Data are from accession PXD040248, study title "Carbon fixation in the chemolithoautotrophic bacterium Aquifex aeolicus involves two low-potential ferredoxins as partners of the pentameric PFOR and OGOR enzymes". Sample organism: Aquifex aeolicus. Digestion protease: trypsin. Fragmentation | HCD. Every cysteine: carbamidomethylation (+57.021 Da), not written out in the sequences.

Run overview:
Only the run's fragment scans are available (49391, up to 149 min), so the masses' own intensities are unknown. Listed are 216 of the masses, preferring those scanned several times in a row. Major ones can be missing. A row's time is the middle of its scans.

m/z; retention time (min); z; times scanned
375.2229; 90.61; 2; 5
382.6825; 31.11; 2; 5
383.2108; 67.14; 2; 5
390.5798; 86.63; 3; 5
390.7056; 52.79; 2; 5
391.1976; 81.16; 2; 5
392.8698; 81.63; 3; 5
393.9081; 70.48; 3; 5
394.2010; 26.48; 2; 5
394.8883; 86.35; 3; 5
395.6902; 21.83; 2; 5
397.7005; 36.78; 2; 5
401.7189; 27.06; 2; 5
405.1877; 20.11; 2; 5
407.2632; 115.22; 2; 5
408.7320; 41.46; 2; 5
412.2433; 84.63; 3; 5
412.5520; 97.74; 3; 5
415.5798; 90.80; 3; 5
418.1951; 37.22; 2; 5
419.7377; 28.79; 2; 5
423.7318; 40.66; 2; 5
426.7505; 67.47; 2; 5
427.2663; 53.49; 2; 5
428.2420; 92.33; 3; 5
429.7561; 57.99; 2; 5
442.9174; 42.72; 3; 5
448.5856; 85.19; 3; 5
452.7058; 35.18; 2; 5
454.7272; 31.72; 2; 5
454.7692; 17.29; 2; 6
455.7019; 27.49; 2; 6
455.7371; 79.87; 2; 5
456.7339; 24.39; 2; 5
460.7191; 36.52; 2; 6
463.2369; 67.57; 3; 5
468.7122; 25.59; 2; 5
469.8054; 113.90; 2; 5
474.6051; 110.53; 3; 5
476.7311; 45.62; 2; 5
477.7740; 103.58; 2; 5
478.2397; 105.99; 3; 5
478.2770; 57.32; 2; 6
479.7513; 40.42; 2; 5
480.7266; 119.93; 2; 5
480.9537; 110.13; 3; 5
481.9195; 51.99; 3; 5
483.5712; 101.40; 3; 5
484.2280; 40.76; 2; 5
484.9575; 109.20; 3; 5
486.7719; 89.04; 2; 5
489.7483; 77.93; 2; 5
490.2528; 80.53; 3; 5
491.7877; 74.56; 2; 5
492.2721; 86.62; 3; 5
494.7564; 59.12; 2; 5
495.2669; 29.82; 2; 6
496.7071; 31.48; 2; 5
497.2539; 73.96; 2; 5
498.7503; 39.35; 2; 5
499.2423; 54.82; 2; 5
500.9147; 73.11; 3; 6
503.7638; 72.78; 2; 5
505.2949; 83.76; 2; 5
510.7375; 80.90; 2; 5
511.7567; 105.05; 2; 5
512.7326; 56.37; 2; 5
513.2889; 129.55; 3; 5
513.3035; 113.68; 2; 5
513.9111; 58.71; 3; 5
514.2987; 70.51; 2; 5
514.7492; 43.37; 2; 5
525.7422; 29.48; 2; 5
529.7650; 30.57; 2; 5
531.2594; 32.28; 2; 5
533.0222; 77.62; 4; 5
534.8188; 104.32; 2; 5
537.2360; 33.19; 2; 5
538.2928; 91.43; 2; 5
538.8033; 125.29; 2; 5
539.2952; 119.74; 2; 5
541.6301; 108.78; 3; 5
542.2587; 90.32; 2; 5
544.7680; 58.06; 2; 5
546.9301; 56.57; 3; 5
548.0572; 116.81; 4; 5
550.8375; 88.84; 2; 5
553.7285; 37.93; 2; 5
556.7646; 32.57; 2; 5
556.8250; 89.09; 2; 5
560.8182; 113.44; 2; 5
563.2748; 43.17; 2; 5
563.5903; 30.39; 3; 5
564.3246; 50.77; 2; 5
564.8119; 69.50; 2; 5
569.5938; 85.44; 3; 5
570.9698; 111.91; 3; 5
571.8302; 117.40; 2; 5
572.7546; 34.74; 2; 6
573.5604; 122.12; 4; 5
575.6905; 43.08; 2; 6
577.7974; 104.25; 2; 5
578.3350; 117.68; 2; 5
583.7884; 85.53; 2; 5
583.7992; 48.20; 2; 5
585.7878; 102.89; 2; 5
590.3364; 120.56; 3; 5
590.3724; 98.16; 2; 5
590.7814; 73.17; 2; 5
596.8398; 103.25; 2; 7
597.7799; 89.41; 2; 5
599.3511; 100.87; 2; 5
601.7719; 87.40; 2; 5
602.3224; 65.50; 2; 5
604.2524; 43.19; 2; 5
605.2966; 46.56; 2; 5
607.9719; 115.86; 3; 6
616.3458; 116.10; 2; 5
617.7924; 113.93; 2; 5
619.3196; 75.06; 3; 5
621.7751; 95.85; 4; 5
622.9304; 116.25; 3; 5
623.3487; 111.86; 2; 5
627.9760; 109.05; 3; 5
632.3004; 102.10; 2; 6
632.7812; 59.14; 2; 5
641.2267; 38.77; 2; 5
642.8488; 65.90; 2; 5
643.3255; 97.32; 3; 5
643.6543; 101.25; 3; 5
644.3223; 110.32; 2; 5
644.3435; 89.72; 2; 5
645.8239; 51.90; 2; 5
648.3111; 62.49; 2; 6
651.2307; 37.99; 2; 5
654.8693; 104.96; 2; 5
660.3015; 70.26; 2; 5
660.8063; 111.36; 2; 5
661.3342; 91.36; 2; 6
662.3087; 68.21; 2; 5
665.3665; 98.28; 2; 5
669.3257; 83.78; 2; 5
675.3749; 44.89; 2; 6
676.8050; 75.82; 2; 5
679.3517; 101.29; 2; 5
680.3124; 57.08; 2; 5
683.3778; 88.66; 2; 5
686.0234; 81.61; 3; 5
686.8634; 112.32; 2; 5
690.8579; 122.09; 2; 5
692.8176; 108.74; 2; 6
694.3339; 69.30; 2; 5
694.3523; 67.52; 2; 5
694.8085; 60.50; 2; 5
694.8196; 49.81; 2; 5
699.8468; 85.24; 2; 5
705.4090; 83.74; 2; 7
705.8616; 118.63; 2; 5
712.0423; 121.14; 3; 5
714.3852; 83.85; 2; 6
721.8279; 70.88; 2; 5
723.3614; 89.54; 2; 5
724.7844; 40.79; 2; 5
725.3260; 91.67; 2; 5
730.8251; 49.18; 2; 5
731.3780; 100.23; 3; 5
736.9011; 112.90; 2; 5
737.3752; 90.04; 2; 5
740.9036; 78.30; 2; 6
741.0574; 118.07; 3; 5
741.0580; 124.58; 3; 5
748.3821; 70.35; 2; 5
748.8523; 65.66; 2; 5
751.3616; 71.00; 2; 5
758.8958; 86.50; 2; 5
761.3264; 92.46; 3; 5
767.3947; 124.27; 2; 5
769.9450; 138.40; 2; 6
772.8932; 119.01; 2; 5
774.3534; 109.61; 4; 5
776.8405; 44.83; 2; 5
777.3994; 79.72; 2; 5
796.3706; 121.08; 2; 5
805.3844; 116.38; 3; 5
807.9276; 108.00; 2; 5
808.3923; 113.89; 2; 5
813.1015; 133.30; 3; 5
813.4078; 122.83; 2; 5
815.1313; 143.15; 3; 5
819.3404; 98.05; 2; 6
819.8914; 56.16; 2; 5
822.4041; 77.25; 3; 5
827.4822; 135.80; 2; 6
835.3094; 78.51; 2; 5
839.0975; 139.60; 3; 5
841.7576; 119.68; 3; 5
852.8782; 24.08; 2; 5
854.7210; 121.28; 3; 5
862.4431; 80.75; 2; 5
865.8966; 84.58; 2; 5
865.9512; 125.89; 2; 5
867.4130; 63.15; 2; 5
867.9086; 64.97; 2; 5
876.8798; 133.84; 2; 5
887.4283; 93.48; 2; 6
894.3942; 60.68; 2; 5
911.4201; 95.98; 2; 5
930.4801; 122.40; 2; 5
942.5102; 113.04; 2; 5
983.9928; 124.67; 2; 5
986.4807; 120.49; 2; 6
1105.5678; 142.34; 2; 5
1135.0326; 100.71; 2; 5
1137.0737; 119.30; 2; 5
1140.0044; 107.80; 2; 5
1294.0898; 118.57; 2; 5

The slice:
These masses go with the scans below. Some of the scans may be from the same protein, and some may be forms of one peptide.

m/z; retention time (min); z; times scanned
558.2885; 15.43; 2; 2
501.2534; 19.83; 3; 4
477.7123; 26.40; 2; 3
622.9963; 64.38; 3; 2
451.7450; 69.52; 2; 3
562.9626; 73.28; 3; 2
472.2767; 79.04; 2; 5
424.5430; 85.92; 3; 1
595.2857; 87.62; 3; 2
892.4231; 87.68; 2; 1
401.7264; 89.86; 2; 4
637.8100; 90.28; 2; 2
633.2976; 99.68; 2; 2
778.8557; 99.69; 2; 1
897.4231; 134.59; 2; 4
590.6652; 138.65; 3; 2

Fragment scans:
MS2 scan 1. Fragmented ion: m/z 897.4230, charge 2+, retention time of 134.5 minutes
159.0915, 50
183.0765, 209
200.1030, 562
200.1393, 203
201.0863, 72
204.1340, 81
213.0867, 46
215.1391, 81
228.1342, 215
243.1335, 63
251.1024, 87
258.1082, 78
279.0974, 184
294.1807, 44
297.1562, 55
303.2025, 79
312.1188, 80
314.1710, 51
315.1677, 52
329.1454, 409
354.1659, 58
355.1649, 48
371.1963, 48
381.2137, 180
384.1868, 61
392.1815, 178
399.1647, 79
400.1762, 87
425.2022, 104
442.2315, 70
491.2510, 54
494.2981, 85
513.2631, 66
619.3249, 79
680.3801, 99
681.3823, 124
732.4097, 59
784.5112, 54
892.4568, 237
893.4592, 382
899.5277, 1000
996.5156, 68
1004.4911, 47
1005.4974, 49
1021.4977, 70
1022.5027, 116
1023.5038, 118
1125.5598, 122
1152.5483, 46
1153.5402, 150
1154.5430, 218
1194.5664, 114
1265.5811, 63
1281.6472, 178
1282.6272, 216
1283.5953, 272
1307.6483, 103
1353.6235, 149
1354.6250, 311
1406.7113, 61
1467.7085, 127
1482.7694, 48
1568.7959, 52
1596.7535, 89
Leading candidate: not identified

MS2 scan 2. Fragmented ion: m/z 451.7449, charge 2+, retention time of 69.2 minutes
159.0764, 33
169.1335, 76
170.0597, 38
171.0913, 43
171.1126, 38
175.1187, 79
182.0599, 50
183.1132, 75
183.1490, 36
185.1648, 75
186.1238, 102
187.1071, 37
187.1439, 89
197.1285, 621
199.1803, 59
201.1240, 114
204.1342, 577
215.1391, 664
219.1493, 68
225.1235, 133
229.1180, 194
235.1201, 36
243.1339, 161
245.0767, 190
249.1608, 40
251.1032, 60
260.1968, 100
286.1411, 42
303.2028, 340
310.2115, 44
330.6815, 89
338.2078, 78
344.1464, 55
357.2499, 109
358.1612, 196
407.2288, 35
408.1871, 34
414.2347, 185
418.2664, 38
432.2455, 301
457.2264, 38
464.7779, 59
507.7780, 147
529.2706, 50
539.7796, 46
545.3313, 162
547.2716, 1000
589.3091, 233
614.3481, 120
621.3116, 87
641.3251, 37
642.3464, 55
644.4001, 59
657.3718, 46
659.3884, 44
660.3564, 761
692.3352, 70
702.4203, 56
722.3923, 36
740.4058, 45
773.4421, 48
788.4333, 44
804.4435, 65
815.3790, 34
Leading candidate: ELLDEVGK (99%)
Source protein: Arginine--tRNA ligase (argS, O67068)
Annotation: 547.2716 y5 | 660.3564 y6 | 215.1391 a2 | 204.1342 y2 | 303.2028 y3 | 432.2455 y4 | 358.1612 int(LDE) | 229.1180 int(LD) | 245.0767 int(DE) | 414.2347 y4-H2O | 243.1339 b2 | 225.1235 b2-H2O | 201.1240 int(LD-CO) | 186.1238 y2-H2O | 330.6815 y6++ | 338.2078 b3-H2O | 344.1464 int(DEV) | 642.3464 y6-H2O | 773.4421 y7 | 286.1411 int(EVG) | 457.2264 int(LDEV) | 187.1071 y2-NH3

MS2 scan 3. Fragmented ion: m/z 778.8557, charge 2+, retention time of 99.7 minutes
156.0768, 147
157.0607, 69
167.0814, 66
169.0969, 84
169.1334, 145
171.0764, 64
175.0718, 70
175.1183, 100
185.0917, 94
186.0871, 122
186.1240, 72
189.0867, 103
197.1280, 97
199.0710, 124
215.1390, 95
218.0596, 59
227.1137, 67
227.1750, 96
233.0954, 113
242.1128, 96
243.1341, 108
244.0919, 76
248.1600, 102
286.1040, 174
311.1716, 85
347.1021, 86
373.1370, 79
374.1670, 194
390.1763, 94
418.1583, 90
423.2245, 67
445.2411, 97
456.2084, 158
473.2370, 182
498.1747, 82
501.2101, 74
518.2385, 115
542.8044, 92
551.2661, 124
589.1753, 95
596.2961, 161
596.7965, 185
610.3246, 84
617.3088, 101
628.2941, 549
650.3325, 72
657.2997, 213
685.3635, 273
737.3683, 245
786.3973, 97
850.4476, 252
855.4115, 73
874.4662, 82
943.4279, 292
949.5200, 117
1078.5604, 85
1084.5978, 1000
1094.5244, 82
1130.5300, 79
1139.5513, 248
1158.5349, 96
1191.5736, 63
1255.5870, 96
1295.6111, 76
Leading candidate: SSENPVYYVQYAH (99%)
Source protein: Arginine--tRNA ligase (argS, O67068)
Annotation: 943.4279 y7 | 1139.5513 y9 | 286.1040 b3-H2O | 156.0768 y1 | 518.2385 y4 | 617.3088 y5 | 390.1763 y3 | 418.1583 b4 | 498.1747 b5-NH3 | 501.2101 y4-NH3 | 175.0718 b2 | 157.0607 b2-H2O | 227.1137 y2

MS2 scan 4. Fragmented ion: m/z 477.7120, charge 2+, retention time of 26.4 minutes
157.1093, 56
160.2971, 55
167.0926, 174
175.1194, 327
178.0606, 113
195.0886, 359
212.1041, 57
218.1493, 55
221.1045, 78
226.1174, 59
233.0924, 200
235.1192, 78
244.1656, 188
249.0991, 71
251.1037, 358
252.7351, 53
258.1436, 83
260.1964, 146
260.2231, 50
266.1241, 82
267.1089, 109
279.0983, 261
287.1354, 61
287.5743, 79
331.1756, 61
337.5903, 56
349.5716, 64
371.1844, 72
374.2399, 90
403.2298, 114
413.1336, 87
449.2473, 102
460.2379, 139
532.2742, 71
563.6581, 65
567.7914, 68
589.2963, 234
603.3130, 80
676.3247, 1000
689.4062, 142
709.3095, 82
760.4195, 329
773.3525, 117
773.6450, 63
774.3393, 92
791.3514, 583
Leading candidate: YDSGEVER (99%)
Source protein: Arginine--tRNA ligase (argS, O67068)
Annotation: 676.3247 y6 | 791.3514 y7 | 251.1037 a2 | 175.1194 y1 | 279.0983 b2 | 589.2963 y5 | 403.2298 y3 | 532.2742 y4 | 287.1354 y2-NH3 | 157.1093 y1-H2O

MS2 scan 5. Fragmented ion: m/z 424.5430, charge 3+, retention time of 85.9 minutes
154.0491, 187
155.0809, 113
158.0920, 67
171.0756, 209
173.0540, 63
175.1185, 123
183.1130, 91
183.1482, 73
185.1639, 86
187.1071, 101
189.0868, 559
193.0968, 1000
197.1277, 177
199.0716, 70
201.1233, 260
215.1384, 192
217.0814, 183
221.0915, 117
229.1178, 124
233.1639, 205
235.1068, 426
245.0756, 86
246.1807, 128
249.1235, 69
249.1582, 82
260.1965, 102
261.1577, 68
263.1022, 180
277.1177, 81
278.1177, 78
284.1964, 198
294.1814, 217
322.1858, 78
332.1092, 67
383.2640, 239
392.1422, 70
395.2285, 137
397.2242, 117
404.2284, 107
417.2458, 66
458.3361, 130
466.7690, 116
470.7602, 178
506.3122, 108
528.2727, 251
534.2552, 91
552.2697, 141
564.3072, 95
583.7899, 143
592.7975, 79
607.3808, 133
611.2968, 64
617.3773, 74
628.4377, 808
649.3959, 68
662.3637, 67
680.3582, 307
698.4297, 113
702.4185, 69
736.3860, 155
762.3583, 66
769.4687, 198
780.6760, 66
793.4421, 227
Leading candidate: SEDFLKEEFK (99%)
Source protein: Arginine--tRNA ligase (argS, O67068)
Annotation: 189.0868 a2 | 680.3582 y5 | 528.2727 y8++ | 793.4421 y6 | 294.1814 y2 | 217.0814 b2 | 470.7602 y7++ | 583.7899 y9-H2O++ | 552.2697 y4 | 397.2242 y6++ | 534.2552 y4-H2O | 592.7975 y9++ | 199.0716 b2-H2O | 392.1422 int(EDF) | 332.1092 b3

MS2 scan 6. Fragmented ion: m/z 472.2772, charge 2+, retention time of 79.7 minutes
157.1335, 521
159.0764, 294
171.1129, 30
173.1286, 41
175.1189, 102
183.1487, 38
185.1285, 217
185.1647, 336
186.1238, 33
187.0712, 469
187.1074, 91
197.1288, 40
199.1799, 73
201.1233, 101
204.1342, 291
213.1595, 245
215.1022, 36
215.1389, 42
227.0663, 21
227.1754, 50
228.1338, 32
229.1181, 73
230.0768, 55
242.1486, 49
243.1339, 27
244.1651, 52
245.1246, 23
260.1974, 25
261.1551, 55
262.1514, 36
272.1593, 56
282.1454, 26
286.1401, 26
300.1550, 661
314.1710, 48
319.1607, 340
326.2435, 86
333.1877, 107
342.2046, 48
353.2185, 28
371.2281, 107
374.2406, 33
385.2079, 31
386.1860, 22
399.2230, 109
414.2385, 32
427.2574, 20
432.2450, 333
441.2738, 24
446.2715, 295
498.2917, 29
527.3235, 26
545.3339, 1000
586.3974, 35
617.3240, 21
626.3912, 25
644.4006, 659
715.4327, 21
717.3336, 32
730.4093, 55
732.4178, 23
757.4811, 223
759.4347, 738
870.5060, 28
Leading candidate: GELVIIDGK (99%)
Source protein: Flagellar motor switch protein FliN (fliN, O67495)
Annotation: 545.3339 y5 | 300.1550 b3 | 644.4006 y6 | 187.0712 b2 | 319.1607 y3 | 185.1647 int(LV-CO) | 432.2450 y4 | 159.0764 a2 | 204.1342 y2 | 213.1595 int(LV) | 757.4811 y7 | 399.2230 b4 | 371.2281 a4 | 201.1233 int(ID-CO) | 187.1074 y2-NH3 | 326.2435 int(LVI) | 229.1181 int(ID) | 199.1799 int(II-CO) | 272.1593 a3 | 227.1754 int(II) | 342.2046 int(ELV) | 215.1389 int(EL-CO) | 186.1238 y2-H2O | 414.2385 y4-H2O | 243.1339 int(EL) | 282.1454 b3-H2O | 527.3235 y5-H2O | 286.1401 int(IDG) | 626.3912 y6-H2O | 441.2738 int(VIID)

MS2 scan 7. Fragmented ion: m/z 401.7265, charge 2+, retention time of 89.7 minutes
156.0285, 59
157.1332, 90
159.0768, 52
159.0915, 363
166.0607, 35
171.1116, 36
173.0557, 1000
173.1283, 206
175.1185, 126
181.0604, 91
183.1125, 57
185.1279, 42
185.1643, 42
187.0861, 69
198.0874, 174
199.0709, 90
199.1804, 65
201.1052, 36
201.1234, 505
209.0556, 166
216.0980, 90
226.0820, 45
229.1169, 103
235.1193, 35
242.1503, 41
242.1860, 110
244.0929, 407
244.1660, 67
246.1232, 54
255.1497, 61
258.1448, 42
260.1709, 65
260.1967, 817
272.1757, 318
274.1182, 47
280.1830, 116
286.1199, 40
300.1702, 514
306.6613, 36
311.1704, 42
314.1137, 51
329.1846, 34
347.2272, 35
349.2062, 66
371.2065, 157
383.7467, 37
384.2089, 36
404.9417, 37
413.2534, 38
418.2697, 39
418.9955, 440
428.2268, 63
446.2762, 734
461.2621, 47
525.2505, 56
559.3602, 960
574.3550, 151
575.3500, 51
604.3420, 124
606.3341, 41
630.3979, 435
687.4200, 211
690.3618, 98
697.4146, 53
Leading candidate: DGALWLK (99%)
Source protein: Arginine--tRNA ligase (argS, O67068)
Annotation: 173.0557 b2 | 559.3602 y4 | 260.1967 y2 | 446.2762 y3 | 300.1702 int(LW) | 630.3979 y5 | 244.0929 b3 | 159.0915 immonium W | 272.1757 int(LW-CO) | 687.4200 y6 | 371.2065 int(ALW) | 280.1830 y4++ | 242.1860 y2-H2O | 216.0980 a3 | 157.1332 int(AL-CO) | 428.2268 int(GALW) | 525.2505 b5-H2O | 226.0820 b3-H2O | 185.1279 int(AL) | 242.1503 int(GAL) | 413.2534 int(LWL)

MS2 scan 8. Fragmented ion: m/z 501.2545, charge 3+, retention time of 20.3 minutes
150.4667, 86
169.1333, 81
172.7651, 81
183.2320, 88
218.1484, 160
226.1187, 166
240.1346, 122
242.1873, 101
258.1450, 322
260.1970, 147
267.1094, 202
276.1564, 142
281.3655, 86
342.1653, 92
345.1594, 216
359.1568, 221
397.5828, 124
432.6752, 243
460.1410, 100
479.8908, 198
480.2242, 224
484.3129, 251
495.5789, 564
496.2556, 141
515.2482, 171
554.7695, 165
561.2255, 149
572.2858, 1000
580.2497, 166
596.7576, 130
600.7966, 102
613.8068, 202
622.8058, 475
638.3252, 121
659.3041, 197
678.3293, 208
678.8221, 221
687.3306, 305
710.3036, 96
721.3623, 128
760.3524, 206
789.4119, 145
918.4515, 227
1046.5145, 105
Leading candidate: KETPQEEVREEK (99%)
Source protein: Flagellar motor switch protein FliN (fliN, O67495)
Annotation: 572.2858 y9++ | 495.5789 precursor-NH3+++ | 622.8058 y10++ | 258.1450 b2 | 687.3306 y11++ | 918.4515 y7 | 678.8221 y11-NH3++ | 678.3293 b11++ | 613.8068 b10++ | 515.2482 y8-NH3++ | 226.1187 int(PQ) | 789.4119 y6 | 276.1564 y2 | 240.1346 b2-H2O | 1046.5145 y8 | 342.1653 b3-NH3

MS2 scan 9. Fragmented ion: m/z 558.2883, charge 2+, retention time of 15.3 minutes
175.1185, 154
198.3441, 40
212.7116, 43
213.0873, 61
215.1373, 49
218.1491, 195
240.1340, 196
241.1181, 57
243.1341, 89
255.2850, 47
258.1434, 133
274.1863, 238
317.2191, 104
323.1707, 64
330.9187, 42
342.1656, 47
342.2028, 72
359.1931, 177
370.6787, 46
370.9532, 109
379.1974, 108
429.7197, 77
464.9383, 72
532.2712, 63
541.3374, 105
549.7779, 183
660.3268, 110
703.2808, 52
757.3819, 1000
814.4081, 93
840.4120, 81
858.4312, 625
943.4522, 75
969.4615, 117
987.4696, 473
Relative to scan 8, this peptide measures about 386.18 Da lighter. Recurring here: scan 8's b2. Moved by the same mass, divided by the ion's charge: that scan's y7 to 532.2712 (y4 here), y8 to 660.3268 (y5 here), y9++ to 379.1974 (y6++ here), y10++ to 429.7197 (y7++ here).
Leading candidate: KETPQEEVR (99%)
Source protein: Flagellar motor switch protein FliN (fliN, O67495)
Annotation: 757.3819 y6 | 858.4312 y7 | 987.4696 y8 | 274.1863 y2 | 240.1340 b2-H2O | 549.7779 precursor-NH3++ | 359.1931 b3 | 175.1185 y1 | 258.1434 b2 | 969.4615 y8-H2O | 660.3268 y5 | 379.1974 y6++ | 840.4120 y7-H2O | 429.7197 y7++ | 532.2712 y4 | 241.1181 b2-NH3 | 342.1656 b3-NH3 | 370.6787 y6-NH3++

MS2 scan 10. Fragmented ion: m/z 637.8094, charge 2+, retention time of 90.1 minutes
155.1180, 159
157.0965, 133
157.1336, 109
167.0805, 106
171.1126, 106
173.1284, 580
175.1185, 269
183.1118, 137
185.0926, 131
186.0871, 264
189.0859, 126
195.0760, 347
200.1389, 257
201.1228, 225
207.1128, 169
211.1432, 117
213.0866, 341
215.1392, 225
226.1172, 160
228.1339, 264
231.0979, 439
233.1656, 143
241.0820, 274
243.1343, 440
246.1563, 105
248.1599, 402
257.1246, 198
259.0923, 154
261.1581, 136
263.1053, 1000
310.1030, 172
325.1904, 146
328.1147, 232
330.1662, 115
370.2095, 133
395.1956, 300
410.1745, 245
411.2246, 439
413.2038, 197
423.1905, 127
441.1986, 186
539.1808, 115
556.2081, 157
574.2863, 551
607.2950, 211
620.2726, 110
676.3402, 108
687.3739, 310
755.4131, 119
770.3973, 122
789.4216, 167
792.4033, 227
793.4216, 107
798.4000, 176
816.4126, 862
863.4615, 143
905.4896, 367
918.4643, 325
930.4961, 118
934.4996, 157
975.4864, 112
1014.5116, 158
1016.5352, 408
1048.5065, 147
Leading candidate: EESIELYYTK (99%)
Source protein: Arginine--tRNA ligase (argS, O67068)
Annotation: 816.4126 y6 | 574.2863 y4 | 231.0979 a2 | 411.2246 y3 | 1016.5352 y8 | 248.1599 y2 | 687.3739 y5 | 241.0820 b2-H2O | 328.1147 b3-H2O | 441.1986 b4-H2O | 798.4000 y6-H2O | 259.0923 b2 | 330.1662 int(ESI)

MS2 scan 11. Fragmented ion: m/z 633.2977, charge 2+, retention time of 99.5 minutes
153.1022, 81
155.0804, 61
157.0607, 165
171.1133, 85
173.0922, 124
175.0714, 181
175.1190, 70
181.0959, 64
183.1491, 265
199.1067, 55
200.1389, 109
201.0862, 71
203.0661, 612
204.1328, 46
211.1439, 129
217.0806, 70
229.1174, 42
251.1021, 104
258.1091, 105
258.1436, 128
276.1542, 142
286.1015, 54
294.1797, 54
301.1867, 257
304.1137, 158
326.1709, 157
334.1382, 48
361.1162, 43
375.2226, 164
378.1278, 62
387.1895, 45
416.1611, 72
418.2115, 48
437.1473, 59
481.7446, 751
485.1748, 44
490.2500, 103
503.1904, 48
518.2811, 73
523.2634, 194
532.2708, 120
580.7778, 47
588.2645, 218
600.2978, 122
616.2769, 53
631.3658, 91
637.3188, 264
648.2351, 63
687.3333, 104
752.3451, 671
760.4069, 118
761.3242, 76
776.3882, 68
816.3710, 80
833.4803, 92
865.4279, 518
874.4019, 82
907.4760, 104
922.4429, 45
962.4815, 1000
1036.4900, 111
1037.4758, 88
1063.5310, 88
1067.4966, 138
Leading candidate: SDTPLDFDVEK (99%)
Source protein: Arginine--tRNA ligase (argS, O67068)
Annotation: 962.4815 y8 | 481.7446 y8++ | 752.3451 y6 | 203.0661 b2 | 865.4279 y7 | 183.1491 int(PL-CO) | 637.3188 y5 | 588.2645 int(PLDFD) | 523.2634 y9-H2O++ | 175.0714 a2 | 375.2226 y3 | 304.1137 b3 | 326.1709 int(PLD) | 276.1542 y2 | 211.1439 int(PL) | 258.1436 y2-H2O | 532.2708 y9++ | 687.3333 int(PLDFDV) | 490.2500 y4 | 1063.5310 y9 | 171.1133 int(TP-CO) | 217.0806 int(DT) | 181.0959 int(TP-H2O) | 378.1278 int(DFD) | 199.1067 int(TP) | 286.1015 b3-H2O | 580.7778 y10-H2O++ | 229.1174 int(LD)

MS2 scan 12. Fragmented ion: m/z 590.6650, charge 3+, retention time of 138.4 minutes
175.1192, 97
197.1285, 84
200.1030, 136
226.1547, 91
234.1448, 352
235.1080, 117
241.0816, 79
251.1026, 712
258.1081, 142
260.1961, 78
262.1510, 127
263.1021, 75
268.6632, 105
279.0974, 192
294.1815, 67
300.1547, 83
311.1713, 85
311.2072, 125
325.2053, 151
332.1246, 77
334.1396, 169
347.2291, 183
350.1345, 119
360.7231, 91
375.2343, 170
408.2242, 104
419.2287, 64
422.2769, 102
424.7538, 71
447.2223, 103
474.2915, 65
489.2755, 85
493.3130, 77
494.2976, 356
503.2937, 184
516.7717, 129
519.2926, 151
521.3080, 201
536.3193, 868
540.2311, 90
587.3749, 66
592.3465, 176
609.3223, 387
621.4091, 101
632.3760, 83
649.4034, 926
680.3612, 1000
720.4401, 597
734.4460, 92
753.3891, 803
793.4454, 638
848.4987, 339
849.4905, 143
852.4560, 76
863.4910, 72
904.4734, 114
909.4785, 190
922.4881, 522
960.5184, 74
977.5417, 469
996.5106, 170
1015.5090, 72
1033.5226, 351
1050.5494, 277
Leading candidate: KPPVNIAQELADFLSK (99%)
Source protein: Arginine--tRNA ligase (argS, O67068)
Annotation: 680.3612 y6 | 649.4034 b6 | 536.3193 b5 | 793.4454 y7 | 720.4401 b7 | 922.4881 y8 | 977.5417 b9 | 609.3223 y5 | 494.2976 y4 | 234.1448 y2 | 1033.5226 y9-NH3 | 848.4987 b8 | 1050.5494 y9 | 521.3080 int(PPVNI) | 347.2291 y3 | 592.3465 int(PPVNIA) | 334.1396 int(ADF) | 325.2053 b6++ | 519.2926 b5-NH3 | 258.1081 int(QE) | 200.1030 int(AQ) | 516.7717 y9-H2O++ | 235.1080 int(DF-CO) | 904.4734 y8-H2O | 268.6632 b5++ | 408.2242 int(PPVN) | 447.2223 int(LADF) | 422.2769 b4 | 621.4091 a6 | 226.1547 b2 | 360.7231 b7++ | 489.2755 b9++ | 311.1713 int(PVN) | 197.1285 int(PV) | 632.3760 b6-NH3 | 300.1547 int(LAD) | 263.1021 int(DF) | 960.5184 b9-NH3 | 424.7538 b8++ | 294.1815 int(PPV)

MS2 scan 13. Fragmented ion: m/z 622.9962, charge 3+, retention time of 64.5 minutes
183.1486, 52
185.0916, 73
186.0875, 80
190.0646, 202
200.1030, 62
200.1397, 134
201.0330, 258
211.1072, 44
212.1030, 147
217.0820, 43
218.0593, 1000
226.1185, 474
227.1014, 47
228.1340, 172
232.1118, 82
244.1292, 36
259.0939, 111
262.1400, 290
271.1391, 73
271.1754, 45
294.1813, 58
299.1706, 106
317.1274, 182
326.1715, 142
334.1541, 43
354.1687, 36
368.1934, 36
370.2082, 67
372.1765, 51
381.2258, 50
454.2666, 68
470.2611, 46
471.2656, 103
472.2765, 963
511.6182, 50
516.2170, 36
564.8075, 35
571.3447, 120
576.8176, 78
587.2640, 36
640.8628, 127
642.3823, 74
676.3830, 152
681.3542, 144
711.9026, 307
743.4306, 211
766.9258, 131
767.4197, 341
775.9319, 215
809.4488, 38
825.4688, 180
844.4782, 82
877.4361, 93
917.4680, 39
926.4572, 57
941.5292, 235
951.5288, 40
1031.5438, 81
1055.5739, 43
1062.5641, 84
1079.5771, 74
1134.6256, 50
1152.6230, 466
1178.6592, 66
Leading candidate: no peptide assigned

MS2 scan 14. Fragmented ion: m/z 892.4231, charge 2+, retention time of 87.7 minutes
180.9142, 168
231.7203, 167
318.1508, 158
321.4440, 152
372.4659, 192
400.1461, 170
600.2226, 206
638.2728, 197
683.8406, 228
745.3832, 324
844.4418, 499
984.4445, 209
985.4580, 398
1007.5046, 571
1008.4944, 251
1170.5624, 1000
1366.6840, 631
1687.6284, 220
Compared with scan 3, this peptide measures about 227.13 Da heavier. Shifted by that mass: scan 3's y4 to 745.3832 (y6 here), y5 to 844.4418 (y7 here), y7 to 1170.5624 (y9 here), y9 to 1366.6840 (y11 here).
Leading candidate: SSENPVYYVQYAHAR (90%)
Source protein: Arginine--tRNA ligase (argS, O67068)
Annotation: 1170.5624 y9 | 1366.6840 y11 | 1007.5046 y8 | 844.4418 y7 | 745.3832 y6 | 683.8406 y11++ | 400.1461 b4-H2O

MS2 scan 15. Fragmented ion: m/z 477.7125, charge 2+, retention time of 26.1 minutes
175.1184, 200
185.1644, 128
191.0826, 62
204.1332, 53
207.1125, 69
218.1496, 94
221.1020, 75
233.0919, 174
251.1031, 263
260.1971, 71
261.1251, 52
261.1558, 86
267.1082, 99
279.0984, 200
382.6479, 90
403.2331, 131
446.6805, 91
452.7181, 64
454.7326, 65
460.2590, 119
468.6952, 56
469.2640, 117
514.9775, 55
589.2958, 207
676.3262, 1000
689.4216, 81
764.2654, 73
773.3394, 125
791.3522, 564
Same precursor as scan 4 and at about the same time. Shared peaks include scan 4's b2, y1, y3, y5, y6 and y7.
Leading candidate: YDSGEVER (99%)
Source protein: Arginine--tRNA ligase (argS, O67068)
Annotation: 676.3262 y6 | 791.3522 y7 | 251.1031 a2 | 589.2958 y5 | 175.1184 y1 | 279.0984 b2 | 403.2331 y3 | 773.3394 y7-H2O

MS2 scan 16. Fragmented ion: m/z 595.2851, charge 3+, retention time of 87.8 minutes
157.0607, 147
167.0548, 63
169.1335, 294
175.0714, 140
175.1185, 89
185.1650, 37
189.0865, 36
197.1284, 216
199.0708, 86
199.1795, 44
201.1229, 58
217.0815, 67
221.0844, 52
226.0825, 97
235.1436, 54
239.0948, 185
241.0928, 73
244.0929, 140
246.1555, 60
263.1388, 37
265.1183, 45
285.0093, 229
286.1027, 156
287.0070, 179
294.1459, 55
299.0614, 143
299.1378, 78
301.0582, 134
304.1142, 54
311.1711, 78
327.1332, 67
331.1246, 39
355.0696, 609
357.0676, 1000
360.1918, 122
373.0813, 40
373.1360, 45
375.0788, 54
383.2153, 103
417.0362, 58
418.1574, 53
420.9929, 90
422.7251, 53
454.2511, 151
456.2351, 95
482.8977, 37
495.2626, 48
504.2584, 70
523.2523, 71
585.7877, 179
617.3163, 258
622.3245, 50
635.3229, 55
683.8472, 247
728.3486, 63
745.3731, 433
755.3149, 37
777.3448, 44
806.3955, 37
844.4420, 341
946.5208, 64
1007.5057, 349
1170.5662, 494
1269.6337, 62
The same neutral mass as scan 14, at another charge and at about the same time. The peaks in common include scan 14's y6, y7, y8, y9 and y11++.
Leading candidate: SSENPVYYVQYAHAR (99%)
Source protein: Arginine--tRNA ligase (argS, O67068)
Annotation: 1170.5662 y9 | 745.3731 y6 | 1007.5057 y8 | 844.4420 y7 | 169.1335 int(PV-CO) | 617.3163 y5 | 683.8472 y11++ | 197.1284 int(PV) | 585.7877 y9++ | 286.1027 b3-H2O | 454.2511 y4 | 157.0607 b2-H2O | 244.0929 int(EN) | 175.0714 b2 | 360.1918 int(PVY) | 383.2153 y3 | 226.0825 int(EN-H2O) | 175.1185 y1 | 199.0708 int(SE-H2O) | 311.1711 int(NPV) | 299.1378 int(YY-CO) | 523.2523 int(PVYY) | 504.2584 y8++ | 327.1332 int(YY) | 217.0815 int(SE) | 728.3486 y6-NH3 | 1269.6337 y10 | 246.1555 y2 | 635.3229 y10++ | 304.1142 b3 | 235.1436 int(VY-CO) | 418.1574 b4 | 422.7251 y7++ | 622.3245 int(PVYYV) | 777.3448 b7 | 331.1246 int(SEN) | 263.1388 int(VY) | 189.0865 int(SE-CO)

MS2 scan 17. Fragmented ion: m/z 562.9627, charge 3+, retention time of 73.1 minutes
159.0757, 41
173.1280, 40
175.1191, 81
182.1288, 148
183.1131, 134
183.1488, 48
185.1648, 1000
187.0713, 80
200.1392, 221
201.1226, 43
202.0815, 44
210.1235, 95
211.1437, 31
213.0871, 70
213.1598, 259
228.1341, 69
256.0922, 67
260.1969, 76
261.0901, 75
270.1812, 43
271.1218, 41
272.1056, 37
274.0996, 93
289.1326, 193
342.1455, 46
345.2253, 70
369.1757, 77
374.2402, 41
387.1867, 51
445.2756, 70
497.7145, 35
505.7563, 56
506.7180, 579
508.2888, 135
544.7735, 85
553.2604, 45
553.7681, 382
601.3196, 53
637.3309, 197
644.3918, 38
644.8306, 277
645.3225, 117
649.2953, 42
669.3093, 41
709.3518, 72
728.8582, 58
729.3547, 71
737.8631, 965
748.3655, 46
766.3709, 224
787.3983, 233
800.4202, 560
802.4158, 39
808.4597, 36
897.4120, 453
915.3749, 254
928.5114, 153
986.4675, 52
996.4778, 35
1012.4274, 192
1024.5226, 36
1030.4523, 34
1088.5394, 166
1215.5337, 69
Leading candidate: LVGESLCKPEEANLK (99%)
Source protein: Arginine--tRNA ligase (argS, O67068)
Annotation: 185.1648 a2 | 737.8631 y13++ | 800.4202 y7 | 644.8306 y11++ | 213.1598 b2 | 787.3983 y14++ | 200.1392 int(NL-CO) | 289.1326 int(CK) | 1088.5394 y9 | 928.5114 y8 | 183.1131 int(SL-H2O) | 544.7735 y9++ | 187.0713 int(GE) | 260.1969 y2 | 709.3518 y12++ | 729.3547 y13-NH3++ | 445.2756 y4 | 228.1341 int(NL) | 728.8582 y13-H2O++ | 601.3196 y10++ | 387.1867 int(GESL) | 201.1226 int(SL) | 270.1812 b3 | 159.0757 int(GE-CO) | 374.2402 y3 | 173.1280 int(SL-CO)

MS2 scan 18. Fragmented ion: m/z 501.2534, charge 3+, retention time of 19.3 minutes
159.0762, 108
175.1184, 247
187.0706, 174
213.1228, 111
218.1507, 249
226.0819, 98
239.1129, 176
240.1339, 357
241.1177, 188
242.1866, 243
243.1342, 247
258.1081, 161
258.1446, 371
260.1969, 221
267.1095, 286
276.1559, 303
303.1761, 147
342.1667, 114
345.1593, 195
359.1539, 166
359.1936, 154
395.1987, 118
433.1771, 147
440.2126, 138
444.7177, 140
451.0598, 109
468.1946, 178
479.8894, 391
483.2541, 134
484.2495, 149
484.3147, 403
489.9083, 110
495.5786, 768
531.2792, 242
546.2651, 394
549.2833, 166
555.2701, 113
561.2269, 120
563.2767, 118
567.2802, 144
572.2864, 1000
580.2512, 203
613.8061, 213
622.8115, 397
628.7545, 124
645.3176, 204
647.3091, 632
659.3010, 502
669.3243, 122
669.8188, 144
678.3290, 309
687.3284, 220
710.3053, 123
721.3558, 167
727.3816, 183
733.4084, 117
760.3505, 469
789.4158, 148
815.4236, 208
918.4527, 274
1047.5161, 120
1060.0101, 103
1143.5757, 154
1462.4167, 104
The same precursor as scan 8. Recurring here: scan 8's b10++, b11++, y2, y6, y7, y9++, y10++ and y11++.
Leading candidate: KETPQEEVREEK (98%)
Source protein: Flagellar motor switch protein FliN (fliN, O67495)
Annotation: 572.2864 y9++ | 495.5786 precursor-NH3+++ | 622.8115 y10++ | 258.1446 b2 | 240.1339 b2-H2O | 678.3290 b11++ | 276.1559 y2 | 918.4527 y7 | 687.3284 y11++ | 613.8061 b10++ | 241.1177 b2-NH3 | 549.2833 b9++ | 1143.5757 y9 | 359.1936 b3 | 789.4158 y6 | 567.2802 b5-NH3 | 669.8188 b11-NH3++ | 669.3243 b11-H2O++ | 563.2767 y9-H2O++ | 342.1667 b3-NH3

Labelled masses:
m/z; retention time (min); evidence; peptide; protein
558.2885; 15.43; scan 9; KETPQEEVR; fliN
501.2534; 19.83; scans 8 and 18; KETPQEEVREEK; fliN
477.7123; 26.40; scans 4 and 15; YDSGEVER; argS
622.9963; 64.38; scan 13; no label; -
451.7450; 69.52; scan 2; ELLDEVGK; argS
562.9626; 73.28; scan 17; LVGESLCKPEEANLK; argS
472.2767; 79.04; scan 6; GELVIIDGK; fliN
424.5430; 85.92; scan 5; SEDFLKEEFK; argS
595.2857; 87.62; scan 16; SSENPVYYVQYAHAR; argS
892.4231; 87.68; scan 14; SSENPVYYVQYAHAR; argS
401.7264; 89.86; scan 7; DGALWLK; argS
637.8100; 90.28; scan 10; EESIELYYTK; argS
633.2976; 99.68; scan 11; SDTPLDFDVEK; argS
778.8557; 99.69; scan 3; SSENPVYYVQYAH; argS
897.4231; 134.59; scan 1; no label; -
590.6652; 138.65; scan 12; KPPVNIAQELADFLSK; argS

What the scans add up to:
- Scans 2, 3, 4, 5, 7, 10, 11, 12, 14, 15, 16 and 17: 10 peptides of Arginine--tRNA ligase (argS, O67068). These scans cover residues 51-66, 85-94, 215-229, 238-247, 291-298, 313-319, 419-426, 438-448 and 453-467 of its 583 residues.
- Scans 6, 8, 9 and 18: 3 peptides of Flagellar motor switch protein FliN (fliN, O67495). These scans cover residues 13-24 and 91-99 of its 112 residues.